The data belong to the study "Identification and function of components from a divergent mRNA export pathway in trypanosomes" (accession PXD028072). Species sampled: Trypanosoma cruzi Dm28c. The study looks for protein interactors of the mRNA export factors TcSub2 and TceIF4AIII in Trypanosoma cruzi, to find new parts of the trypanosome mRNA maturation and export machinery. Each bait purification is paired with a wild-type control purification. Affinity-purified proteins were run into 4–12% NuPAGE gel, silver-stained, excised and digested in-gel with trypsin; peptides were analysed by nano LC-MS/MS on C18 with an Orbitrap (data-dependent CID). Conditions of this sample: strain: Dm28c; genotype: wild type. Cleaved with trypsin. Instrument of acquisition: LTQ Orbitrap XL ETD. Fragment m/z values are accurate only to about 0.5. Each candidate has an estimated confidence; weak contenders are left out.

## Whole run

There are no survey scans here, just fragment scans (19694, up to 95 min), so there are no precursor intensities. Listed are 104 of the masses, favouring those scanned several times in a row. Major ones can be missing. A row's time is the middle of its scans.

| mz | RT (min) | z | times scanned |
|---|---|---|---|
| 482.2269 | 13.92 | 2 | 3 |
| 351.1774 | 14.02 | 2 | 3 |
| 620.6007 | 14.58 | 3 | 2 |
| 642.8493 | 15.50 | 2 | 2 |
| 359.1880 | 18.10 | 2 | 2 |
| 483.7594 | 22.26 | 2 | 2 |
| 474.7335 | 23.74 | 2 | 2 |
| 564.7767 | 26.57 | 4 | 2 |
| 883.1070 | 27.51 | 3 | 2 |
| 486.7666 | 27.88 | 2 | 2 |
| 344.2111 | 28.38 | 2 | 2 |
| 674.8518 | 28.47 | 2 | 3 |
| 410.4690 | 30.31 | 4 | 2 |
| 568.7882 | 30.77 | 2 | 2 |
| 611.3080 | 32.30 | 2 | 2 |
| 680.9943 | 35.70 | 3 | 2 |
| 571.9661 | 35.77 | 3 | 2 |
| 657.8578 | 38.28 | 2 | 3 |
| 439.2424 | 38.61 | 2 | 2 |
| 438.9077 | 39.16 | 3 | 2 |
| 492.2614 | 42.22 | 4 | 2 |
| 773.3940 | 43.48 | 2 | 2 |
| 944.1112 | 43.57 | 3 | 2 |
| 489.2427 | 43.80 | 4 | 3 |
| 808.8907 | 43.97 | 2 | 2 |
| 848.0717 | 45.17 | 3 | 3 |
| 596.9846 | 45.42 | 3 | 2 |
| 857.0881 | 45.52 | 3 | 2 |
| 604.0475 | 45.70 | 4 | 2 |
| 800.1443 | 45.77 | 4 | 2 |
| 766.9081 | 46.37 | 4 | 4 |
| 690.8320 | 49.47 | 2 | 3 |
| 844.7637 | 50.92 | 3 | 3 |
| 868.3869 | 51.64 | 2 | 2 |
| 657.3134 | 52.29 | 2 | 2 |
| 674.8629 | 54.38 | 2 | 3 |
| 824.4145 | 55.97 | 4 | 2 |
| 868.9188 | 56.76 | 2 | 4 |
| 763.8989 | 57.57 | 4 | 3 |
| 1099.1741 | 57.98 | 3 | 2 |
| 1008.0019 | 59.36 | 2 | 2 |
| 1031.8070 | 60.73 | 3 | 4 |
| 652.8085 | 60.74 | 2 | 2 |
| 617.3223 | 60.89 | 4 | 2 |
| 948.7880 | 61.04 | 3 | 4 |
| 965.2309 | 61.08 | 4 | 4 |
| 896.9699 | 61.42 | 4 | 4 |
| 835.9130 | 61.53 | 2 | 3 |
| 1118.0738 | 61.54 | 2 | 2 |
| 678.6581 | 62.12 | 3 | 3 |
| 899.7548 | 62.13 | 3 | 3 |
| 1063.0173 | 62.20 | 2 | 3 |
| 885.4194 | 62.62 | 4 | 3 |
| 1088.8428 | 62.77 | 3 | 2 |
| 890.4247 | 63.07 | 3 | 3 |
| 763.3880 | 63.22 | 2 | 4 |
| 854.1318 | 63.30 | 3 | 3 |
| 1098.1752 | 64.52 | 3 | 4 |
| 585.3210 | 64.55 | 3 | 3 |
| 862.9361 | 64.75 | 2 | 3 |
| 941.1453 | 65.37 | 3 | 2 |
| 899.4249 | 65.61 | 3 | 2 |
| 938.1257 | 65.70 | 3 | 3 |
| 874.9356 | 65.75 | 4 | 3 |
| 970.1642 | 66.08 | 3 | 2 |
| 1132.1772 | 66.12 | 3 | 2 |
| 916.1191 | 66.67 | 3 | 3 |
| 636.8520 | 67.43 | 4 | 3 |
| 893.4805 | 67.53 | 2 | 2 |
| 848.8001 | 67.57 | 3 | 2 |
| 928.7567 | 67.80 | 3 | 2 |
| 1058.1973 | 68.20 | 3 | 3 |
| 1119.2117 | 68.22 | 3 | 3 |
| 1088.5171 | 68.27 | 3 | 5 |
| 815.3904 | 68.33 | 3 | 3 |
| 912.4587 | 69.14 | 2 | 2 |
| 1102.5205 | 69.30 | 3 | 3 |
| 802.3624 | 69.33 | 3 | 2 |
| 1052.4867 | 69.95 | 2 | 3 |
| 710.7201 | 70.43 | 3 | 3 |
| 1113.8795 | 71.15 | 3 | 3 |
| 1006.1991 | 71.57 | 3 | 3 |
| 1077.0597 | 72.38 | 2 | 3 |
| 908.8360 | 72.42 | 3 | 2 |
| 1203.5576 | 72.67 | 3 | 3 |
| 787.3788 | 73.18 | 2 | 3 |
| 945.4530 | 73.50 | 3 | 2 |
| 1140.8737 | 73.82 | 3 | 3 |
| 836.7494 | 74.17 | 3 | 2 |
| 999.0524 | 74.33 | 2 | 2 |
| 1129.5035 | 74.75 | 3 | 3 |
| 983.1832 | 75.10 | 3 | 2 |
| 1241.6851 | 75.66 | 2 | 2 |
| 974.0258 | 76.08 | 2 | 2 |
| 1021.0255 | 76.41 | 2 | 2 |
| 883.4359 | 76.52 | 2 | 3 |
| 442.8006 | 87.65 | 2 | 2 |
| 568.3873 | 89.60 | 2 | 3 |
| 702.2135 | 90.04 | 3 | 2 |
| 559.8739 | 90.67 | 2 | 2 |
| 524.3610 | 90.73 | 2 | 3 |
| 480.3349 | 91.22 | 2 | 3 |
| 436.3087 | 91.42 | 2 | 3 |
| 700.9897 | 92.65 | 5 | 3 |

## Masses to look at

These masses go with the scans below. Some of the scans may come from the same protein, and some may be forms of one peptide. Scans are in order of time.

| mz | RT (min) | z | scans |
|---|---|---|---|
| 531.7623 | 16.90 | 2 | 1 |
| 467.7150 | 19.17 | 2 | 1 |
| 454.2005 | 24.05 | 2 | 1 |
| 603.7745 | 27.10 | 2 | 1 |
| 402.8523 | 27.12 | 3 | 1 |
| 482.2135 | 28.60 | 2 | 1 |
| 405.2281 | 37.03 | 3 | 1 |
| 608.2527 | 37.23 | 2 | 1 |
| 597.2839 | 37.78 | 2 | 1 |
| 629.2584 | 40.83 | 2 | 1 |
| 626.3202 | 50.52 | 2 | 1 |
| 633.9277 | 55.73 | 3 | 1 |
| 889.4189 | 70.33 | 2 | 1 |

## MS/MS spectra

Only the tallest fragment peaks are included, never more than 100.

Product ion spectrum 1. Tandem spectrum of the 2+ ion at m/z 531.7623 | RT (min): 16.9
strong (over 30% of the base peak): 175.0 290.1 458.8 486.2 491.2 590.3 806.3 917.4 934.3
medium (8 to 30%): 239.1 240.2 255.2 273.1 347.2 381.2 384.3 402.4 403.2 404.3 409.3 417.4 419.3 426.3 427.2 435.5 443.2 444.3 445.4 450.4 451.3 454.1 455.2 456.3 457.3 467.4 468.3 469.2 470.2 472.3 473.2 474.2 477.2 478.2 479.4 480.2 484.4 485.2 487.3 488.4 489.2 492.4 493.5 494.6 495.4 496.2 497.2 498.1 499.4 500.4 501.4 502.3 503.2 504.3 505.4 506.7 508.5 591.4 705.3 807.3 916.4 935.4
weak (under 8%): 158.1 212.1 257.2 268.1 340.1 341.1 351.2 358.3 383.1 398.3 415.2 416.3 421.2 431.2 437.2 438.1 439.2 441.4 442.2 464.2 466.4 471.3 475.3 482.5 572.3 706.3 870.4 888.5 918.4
Ranking: {"KQTDVSGGDR": 0.99}
From: Putative hexose transporter (C4B63_14g20, A0A2V2VMM0)
Fragment ions: 158.1 y1-NH3+, 175.0 y1+, 239.1 b2-H2O+, 257.2 b2+, 273.1 y2-NH3+, 290.1 y2+, 340.1 b3-H2O+, 347.2 y3+, 358.3 b3+, 455.2 b4-H2O+, 458.8 y9-H2O++, 473.2 b4+, 491.2 y5+, 492.4 y5+ 13C, 590.3 y6+, 591.4 y6+ 13C, 705.3 y7+, 706.3 y7+ 13C, 806.3 y8+, 807.3 y8+ 13C, 870.4 b9-H2O+, 888.5 b9+, 916.4 y9-H2O+, 917.4 y9-NH3+, 918.4 y9-NH3+ 13C, 934.3 y9+, 935.4 y9+ 13C

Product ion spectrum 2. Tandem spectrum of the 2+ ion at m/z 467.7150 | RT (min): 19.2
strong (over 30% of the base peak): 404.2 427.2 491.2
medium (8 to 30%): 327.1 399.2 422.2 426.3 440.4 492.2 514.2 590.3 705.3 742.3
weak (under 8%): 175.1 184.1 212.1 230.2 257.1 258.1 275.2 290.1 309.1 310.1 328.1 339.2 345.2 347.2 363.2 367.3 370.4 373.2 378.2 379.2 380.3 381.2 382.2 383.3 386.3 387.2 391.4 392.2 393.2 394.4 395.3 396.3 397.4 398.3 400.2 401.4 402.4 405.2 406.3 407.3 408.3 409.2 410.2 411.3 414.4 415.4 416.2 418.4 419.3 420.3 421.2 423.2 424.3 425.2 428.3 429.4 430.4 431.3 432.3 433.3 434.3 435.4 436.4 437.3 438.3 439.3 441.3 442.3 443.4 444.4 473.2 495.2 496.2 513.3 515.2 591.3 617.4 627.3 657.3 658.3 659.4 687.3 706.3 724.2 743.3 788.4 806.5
Against scan 1, the neutral mass is about 128.09 Da lighter. Recurring here: that scan's y1+, y2+, y3+, y5+, y6+ and y7+. Shifted by that mass: that scan's b3+ to 230.2 (b2+ here), b4+ to 345.2 (b3+ here).
Ranking: {"QTDVSGGDR": 0.99}
From: Putative hexose transporter (C4B63_14g20, A0A2V2VMM0)
Fragment ions: 175.1 y1+, 212.1 b2-H2O+, 230.2 b2+, 290.1 y2+, 327.1 b3-H2O+, 345.2 b3+, 347.2 y3+, 404.2 y4+, 405.2 y4+ 13C, 426.3 b4-H2O+, 427.2 b4-NH3+, 428.3 b4-NH3+ 13C, 473.2 y5-H2O+, 491.2 y5+, 492.2 y5+ 13C, 513.3 b5-H2O+, 514.2 b5-NH3+, 515.2 b5-NH3+ 13C, 590.3 y6+, 591.3 y6+ 13C, 705.3 y7+, 706.3 y7+ 13C, 742.3 b8-H2O+

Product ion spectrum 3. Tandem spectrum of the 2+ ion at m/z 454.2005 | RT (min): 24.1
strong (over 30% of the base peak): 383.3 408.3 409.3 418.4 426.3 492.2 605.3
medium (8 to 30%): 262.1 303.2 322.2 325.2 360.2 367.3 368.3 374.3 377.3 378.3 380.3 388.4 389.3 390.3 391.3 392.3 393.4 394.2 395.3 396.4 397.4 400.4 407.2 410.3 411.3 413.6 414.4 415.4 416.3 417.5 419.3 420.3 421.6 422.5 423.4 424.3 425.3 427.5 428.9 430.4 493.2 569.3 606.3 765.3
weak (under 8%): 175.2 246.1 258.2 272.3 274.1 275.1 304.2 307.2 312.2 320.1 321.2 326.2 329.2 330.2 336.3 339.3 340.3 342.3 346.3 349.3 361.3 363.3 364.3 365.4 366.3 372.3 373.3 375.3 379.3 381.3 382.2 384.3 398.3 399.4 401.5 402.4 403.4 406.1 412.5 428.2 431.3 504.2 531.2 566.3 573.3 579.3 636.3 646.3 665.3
Ranking: {"AAC[Carbamidomethyl]LDDSR": 0.99}
From: a variant or close relative of Putative hexose transporter (C4B63_14g20, A0A2V2VMM0)
Fragment ions: 175.2 y1+, 262.1 y2+, 303.2 b3+, 377.3 y3+, 383.3 y6++, 416.3 b4+, 492.2 y4+, 493.2 y4+ 13C, 531.2 b5+, 605.3 y5+, 606.3 y5+ 13C, 646.3 b6+, 765.3 y6+

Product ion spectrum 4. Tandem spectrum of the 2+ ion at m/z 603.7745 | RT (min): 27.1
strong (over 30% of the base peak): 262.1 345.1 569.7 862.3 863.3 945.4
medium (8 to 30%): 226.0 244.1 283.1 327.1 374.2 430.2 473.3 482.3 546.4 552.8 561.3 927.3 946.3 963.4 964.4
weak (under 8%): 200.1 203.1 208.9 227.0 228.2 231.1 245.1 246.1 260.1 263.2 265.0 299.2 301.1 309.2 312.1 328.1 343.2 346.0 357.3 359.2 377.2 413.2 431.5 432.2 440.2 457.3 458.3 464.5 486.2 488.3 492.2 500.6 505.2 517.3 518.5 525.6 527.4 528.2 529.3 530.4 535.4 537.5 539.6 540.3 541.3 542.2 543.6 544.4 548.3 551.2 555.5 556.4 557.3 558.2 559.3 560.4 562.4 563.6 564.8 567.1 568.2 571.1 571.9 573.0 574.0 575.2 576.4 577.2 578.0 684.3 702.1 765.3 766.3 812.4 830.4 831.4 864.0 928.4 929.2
Ranking: {"DKTPC[Carbamidomethyl]LDDSR": 0.99}
From: Putative hexose transporter (C4B63_14g20, A0A2V2VMM0)
Fragment ions: 226.0 b2-H2O+, 244.1 b2+, 262.1 y2+, 327.1 b3-H2O+, 345.1 b3+, 374.2 y6-H2O++, 377.2 y3+, 473.3 b8++ or y8-H2O++, 482.3 y8++, 492.2 y4+, 546.4 y9++, 765.3 y6+, 766.3 y6+ 13C, 812.4 b7-H2O+, 830.4 b7+, 831.4 b7+ 13C, 862.3 y7+, 863.3 y7+ 13C, 927.3 b8-H2O+, 945.4 b8+, 963.4 y8+, 964.4 y8+ 13C

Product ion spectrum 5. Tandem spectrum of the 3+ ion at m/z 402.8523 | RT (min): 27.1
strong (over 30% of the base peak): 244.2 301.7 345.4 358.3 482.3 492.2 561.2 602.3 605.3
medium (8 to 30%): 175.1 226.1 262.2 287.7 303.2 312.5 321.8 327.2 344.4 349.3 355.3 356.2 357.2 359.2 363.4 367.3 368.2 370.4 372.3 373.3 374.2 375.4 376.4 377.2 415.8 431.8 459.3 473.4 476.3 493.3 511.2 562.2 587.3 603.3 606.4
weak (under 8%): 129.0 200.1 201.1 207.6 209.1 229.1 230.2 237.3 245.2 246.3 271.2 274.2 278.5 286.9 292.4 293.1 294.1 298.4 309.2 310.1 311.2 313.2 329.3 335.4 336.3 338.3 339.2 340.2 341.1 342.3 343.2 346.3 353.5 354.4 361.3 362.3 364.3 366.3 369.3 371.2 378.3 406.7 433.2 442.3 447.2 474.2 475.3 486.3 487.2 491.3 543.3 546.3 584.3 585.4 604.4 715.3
Same neutral mass as scan 4, in a different charge state and at about the same time. The peaks in common include that scan's b2+, b3+, y2+, y3+, y4+, y8++ and y9++.
Ranking: {"DKTPC[Carbamidomethyl]LDDSR": 0.99}
From: Putative hexose transporter (C4B63_14g20, A0A2V2VMM0)
Fragment ions: 175.1 y1+, 226.1 b2-H2O+, 244.2 b2+, 262.2 y2+, 301.7 b5++, 303.2 y5++, 345.4 b3+, 349.3 b6-H2O++, 358.3 b6++, 377.2 y3+, 378.3 y3+ 13C, 415.8 b7++, 431.8 y7++, 442.3 b4+, 473.4 b8++ or y8-H2O++, 482.3 y8++, 492.2 y4+, 493.3 y4+ 13C, 546.3 y9++, 602.3 b5+, 603.3 b5+ 13C, 605.3 y5+, 606.4 y5+ 13C, 715.3 b6+

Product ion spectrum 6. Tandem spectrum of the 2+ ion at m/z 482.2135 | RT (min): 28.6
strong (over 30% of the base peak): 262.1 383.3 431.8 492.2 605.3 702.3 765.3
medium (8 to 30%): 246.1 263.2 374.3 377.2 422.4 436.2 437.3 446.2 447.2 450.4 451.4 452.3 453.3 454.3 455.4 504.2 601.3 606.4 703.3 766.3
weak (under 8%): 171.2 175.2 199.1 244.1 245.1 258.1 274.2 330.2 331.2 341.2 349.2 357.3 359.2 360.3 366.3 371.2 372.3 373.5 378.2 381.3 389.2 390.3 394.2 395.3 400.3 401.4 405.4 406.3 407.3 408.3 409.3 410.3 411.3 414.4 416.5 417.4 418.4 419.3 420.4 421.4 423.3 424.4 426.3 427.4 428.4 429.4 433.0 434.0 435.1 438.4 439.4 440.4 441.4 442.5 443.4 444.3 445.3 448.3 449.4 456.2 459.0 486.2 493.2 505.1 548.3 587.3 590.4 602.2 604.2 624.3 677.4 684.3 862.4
Against scan 4, the neutral mass is about 243.12 Da lighter. Recurring here: scan 4's y2+, y3+, y4+, y6+ and y7+. Moved by the same mass: scan 4's b8+ to 702.3 (b6+ here).
Ranking: {"TPC[Carbamidomethyl]LDDSR": 0.99}
From: Putative hexose transporter (C4B63_14g20, A0A2V2VMM0)
Fragment ions: 171.2 a2+, 175.2 y1+, 199.1 b2+, 244.1 y2-H2O+, 245.1 y2-NH3+, 262.1 y2+, 341.2 b3-H2O+, 374.3 y6-H2O++, 377.2 y3+, 378.2 y3+ 13C, 383.3 y6++, 431.8 y7++, 492.2 y4+, 493.2 y4+ 13C, 605.3 y5+, 606.4 y5+ 13C, 684.3 b6-H2O+, 702.3 b6+, 703.3 b6+ 13C, 765.3 y6+, 766.3 y6+ 13C, 862.4 y7+

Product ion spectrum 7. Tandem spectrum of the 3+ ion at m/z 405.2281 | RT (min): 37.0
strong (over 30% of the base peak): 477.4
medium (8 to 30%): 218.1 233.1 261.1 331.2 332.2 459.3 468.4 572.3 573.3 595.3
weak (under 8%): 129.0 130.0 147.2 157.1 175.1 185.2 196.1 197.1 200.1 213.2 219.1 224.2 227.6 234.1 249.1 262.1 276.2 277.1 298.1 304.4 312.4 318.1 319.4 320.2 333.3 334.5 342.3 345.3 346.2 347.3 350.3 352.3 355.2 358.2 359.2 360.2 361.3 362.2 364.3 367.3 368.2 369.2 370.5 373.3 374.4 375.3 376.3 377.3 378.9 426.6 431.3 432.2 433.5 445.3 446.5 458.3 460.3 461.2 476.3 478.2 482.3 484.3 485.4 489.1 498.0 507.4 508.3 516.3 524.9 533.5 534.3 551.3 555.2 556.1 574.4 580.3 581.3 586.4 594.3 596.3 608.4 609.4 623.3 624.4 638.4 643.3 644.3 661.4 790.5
Ranking: {"FITTLSPHAAR": 0.99}
From: Flagellar attachment zone protein 1 conserved domain-containing protein (TCDM_06643, V5DCF9)
Fragment ions: 175.1 y1+, 233.1 a2+, 261.1 b2+, 362.2 b3+, 468.4 y9-H2O++, 477.4 y9++, 551.3 y5+, 638.4 y6+

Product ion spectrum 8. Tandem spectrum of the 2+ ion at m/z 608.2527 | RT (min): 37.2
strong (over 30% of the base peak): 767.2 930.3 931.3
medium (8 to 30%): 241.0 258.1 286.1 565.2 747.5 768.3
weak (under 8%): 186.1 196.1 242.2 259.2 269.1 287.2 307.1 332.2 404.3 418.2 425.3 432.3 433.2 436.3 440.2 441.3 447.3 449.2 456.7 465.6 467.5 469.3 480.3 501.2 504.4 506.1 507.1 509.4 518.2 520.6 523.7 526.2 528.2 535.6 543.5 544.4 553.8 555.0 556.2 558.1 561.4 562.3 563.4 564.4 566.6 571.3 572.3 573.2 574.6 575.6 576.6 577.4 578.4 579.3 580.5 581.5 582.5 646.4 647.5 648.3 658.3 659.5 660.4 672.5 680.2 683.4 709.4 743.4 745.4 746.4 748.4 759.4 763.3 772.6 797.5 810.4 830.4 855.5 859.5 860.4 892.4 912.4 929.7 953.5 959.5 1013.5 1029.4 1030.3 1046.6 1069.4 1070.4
Ranking: {"WVYSDEEC[Carbamidomethyl]K": 0.99}
From: Putative hexose transporter (C4B63_14g20, A0A2V2VMM0)
Fragment ions: 258.1 a2+, 286.1 b2+, 307.1 y2+, 436.3 y3+, 449.2 b3+, 518.2 b4-H2O+, 565.2 y4+, 680.2 y5+, 767.2 y6+, 768.3 y6+ 13C, 912.4 y7-H2O+, 930.3 y7+, 931.3 y7+ 13C, 1029.4 y8+, 1030.3 y8+ 13C, 1069.4 b8+, 1070.4 b8+ 13C

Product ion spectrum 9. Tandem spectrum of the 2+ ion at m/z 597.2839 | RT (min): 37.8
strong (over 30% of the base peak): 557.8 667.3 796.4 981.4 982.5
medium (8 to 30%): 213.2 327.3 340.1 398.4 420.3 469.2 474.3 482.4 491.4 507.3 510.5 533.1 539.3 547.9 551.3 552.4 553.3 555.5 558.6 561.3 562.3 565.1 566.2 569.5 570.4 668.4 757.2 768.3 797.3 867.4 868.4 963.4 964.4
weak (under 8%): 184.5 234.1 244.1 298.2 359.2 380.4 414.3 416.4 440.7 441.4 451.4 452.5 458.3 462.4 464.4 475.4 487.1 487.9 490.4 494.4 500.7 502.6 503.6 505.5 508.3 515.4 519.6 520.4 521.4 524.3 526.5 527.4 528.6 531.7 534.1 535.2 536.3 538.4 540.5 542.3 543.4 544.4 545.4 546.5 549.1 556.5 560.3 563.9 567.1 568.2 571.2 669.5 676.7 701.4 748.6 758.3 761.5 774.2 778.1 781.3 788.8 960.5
Ranking: {"VLNAEC[Carbamidomethyl]SWSK": 0.99}
From: a variant or close relative of Putative hexose transporter (C4B63_14g20, A0A2V2VMM0)
Fragment ions: 213.2 b2+, 327.3 b3+, 398.4 b4+, 420.3 y3+, 491.4 y8++, 507.3 y4+, 508.3 y4+ 13C, 527.4 b5+, 547.9 y9++, 667.3 y5+, 668.4 y5+ 13C, 796.4 y6+, 797.3 y6+ 13C, 867.4 y7+, 868.4 y7+ 13C, 960.5 b8+, 963.4 y8-H2O+, 964.4 y8-NH3+, 981.4 y8+, 982.5 y8+ 13C

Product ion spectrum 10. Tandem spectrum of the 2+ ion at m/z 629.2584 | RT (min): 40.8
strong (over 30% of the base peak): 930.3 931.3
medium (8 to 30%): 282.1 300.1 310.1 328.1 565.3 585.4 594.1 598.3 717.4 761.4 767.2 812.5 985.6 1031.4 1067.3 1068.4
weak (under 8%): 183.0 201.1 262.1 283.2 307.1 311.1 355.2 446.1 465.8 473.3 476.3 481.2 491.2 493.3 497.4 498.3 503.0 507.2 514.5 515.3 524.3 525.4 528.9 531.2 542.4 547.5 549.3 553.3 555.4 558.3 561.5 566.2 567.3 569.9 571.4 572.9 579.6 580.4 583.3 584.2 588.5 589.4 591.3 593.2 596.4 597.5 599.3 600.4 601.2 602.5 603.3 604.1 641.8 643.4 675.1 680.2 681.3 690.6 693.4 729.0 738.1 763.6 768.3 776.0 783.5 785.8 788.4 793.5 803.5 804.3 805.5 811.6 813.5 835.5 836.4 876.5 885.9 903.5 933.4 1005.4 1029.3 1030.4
Relative to scan 8, this peptide measures about 42.01 Da heavier. Recurring here: that scan's y2+, y4+, y5+, y6+, y7+ and y8+. Shifted by that mass: scan 8's b2+ to 328.1, b3+ to 491.2.
Ranking: {"[Acetyl]-WVYSDEEC[Carbamidomethyl]K": 0.85, "something unlisted": 0.15}
From: Putative hexose transporter (C4B63_14g20, A0A2V2VMM0)
Fragment ions: 201.1 a1+, 300.1 a2+, 307.1 y2+, 310.1 b2-H2O+, 328.1 b2+, 491.2 b3+, 565.3 y4+, 566.2 y4+ 13C, 680.2 y5+, 767.2 y6+, 768.3 y6+ 13C, 804.3 b6-H2O+, 805.5 b6-H2O+ 13C, 930.3 y7+, 931.3 y7+ 13C, 933.4 b7-H2O+, 1029.3 y8+, 1030.4 y8+ 13C

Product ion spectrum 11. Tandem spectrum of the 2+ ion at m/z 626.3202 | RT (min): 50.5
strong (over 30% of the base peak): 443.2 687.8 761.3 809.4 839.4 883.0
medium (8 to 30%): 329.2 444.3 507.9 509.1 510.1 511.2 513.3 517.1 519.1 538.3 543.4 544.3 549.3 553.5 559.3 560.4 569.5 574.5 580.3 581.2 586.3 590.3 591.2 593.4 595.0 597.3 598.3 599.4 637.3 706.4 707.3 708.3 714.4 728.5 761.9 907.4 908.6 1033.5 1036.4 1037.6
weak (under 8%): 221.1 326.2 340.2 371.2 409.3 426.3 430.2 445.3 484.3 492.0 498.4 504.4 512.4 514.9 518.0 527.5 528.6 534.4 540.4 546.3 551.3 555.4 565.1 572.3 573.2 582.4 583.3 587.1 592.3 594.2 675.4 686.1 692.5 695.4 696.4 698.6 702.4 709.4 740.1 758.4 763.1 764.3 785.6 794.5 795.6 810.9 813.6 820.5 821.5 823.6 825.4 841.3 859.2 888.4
Ranking: {"[Gln->pyro-Glu]-QSPIEVATPGNR": 0.75, "something unlisted": 0.25}
From: Putative hexose transporter (C4B63_14g20, A0A2V2VMM0), if the peptide is right
Fragment ions: 329.2 y3-NH3+, 409.3 b4+, 426.3 y4-NH3+, 443.2 y4+, 444.3 y4+ 13C, 538.3 b5+, 544.3 y5+, 637.3 b6+, 696.4 y7-H2O+, 708.3 b7+, 709.4 b7+ 13C, 714.4 y7+, 809.4 b8+, 825.4 y8-H2O+, 888.4 b9-H2O+

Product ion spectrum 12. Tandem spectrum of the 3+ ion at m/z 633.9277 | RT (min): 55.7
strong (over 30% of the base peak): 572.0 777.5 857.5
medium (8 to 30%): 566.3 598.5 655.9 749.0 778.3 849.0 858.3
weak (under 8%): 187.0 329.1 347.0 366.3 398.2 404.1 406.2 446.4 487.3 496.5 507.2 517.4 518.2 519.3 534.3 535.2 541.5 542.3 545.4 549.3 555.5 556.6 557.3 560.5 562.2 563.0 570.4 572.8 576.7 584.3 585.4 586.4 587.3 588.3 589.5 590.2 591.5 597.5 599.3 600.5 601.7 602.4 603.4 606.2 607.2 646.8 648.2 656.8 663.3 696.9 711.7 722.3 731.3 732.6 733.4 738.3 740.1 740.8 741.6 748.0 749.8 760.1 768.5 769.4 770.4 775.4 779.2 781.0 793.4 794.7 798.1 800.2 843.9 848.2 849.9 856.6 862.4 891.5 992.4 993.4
Ranking: {"GEC[Carbamidomethyl]GWNGFTC[Carbamidomethyl]FWGHGK": 0.99}
From: Putative hexose transporter (C4B63_14g20, A0A2V2VMM0)
Fragment ions: 347.0 b3+, 398.2 y4+, 404.1 b4+, 566.3 y5-H2O+, 570.4 y9++, 572.0 y14+++, 584.3 y5+, 585.4 y5+ 13C, 590.2 b5+, 598.5 y10++, 655.9 y11++, 731.3 y6+, 749.0 y12++, 777.5 y13++, 849.0 b14++ or y14-NH3++, 857.5 y14++, 891.5 y7+, 992.4 y8+, 993.4 y8+ 13C

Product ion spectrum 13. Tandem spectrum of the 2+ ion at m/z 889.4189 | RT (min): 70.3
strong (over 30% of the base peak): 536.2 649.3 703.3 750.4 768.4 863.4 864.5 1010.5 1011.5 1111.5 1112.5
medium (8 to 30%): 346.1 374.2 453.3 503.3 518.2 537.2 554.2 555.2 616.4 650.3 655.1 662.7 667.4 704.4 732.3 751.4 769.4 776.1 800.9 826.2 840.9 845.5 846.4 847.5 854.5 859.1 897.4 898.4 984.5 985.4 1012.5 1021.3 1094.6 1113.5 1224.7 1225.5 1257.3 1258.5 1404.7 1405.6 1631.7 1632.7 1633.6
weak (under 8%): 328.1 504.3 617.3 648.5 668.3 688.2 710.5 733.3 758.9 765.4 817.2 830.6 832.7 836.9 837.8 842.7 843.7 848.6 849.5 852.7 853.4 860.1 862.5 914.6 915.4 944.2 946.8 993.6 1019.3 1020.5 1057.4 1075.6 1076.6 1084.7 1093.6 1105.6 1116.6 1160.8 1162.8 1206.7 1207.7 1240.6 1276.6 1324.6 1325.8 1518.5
Ranking: {"[Gln->pyro-Glu]-QPDETLTFC[Carbamidomethyl]SLENLK": 0.99}
From: Putative hexose transporter (C4B63_14g20, A0A2V2VMM0)
Fragment ions: 374.2 y3+, 503.3 y4+, 504.3 y4+ 13C, 536.2 b5-H2O+, 554.2 b5+, 555.2 b5+ 13C, 616.4 y5+, 617.3 y5+ 13C, 649.3 b6-H2O+, 667.4 b6+, 703.3 y6+, 704.4 y6+ 13C, 768.4 b7+, 846.4 y7-NH3+, 863.4 y7+, 864.5 y7+ 13C, 897.4 b8-H2O+, 898.4 b8-H2O+ 13C, 915.4 b8+, 1010.5 y8+, 1011.5 y8+ 13C, 1057.4 b9-H2O+, 1093.6 y9-H2O+, 1094.6 y9-NH3+, 1111.5 y9+, 1112.5 y9+ 13C, 1206.7 y10-H2O+, 1207.7 y10-H2O+ 13C, 1224.7 y10+, 1325.8 y11+, 1404.7 b12+, 1518.5 b13+, 1631.7 b14+, 1632.7 b14+ 13C

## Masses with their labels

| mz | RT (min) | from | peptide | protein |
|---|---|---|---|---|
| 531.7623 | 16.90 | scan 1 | KQTDVSGGDR | Putative hexose transporter (A0A2V2VMM0) |
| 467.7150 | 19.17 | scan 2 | QTDVSGGDR | Putative hexose transporter (A0A2V2VMM0) |
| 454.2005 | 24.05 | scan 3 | AAC[Carbamidomethyl]LDDSR | a variant or close relative of Putative hexose transporter (A0A2V2VMM0) |
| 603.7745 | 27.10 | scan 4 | DKTPC[Carbamidomethyl]LDDSR | Putative hexose transporter (A0A2V2VMM0) |
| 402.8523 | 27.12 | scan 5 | DKTPC[Carbamidomethyl]LDDSR | Putative hexose transporter (A0A2V2VMM0) |
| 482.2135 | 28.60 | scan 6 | TPC[Carbamidomethyl]LDDSR | Putative hexose transporter (A0A2V2VMM0) |
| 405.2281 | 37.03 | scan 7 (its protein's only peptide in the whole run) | FITTLSPHAAR | Flagellar attachment zone protein 1 conserved domain-containing protein (V5DCF9) (rests on one peptide) |
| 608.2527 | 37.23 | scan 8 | WVYSDEEC[Carbamidomethyl]K | Putative hexose transporter (A0A2V2VMM0) |
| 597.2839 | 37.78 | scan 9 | VLNAEC[Carbamidomethyl]SWSK | a variant or close relative of Putative hexose transporter (A0A2V2VMM0) |
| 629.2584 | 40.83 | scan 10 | [Acetyl]-WVYSDEEC[Carbamidomethyl]K | Putative hexose transporter (A0A2V2VMM0) |
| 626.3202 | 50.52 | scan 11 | [Gln->pyro-Glu]-QSPIEVATPGNR (uncertain) | Putative hexose transporter (A0A2V2VMM0), if the peptide is right |
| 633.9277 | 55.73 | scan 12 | GEC[Carbamidomethyl]GWNGFTC[Carbamidomethyl]FWGHGK | Putative hexose transporter (A0A2V2VMM0) |
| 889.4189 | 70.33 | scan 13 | [Gln->pyro-Glu]-QPDETLTFC[Carbamidomethyl]SLENLK | Putative hexose transporter (A0A2V2VMM0) |

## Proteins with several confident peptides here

- Scans 1, 2, 3, 4, 5, 6, 8, 9, 10, 12 and 13: 9 peptides of Putative hexose transporter (C4B63_14g20, A0A2V2VMM0) or of its close relatives. Scan 11 may belong here too.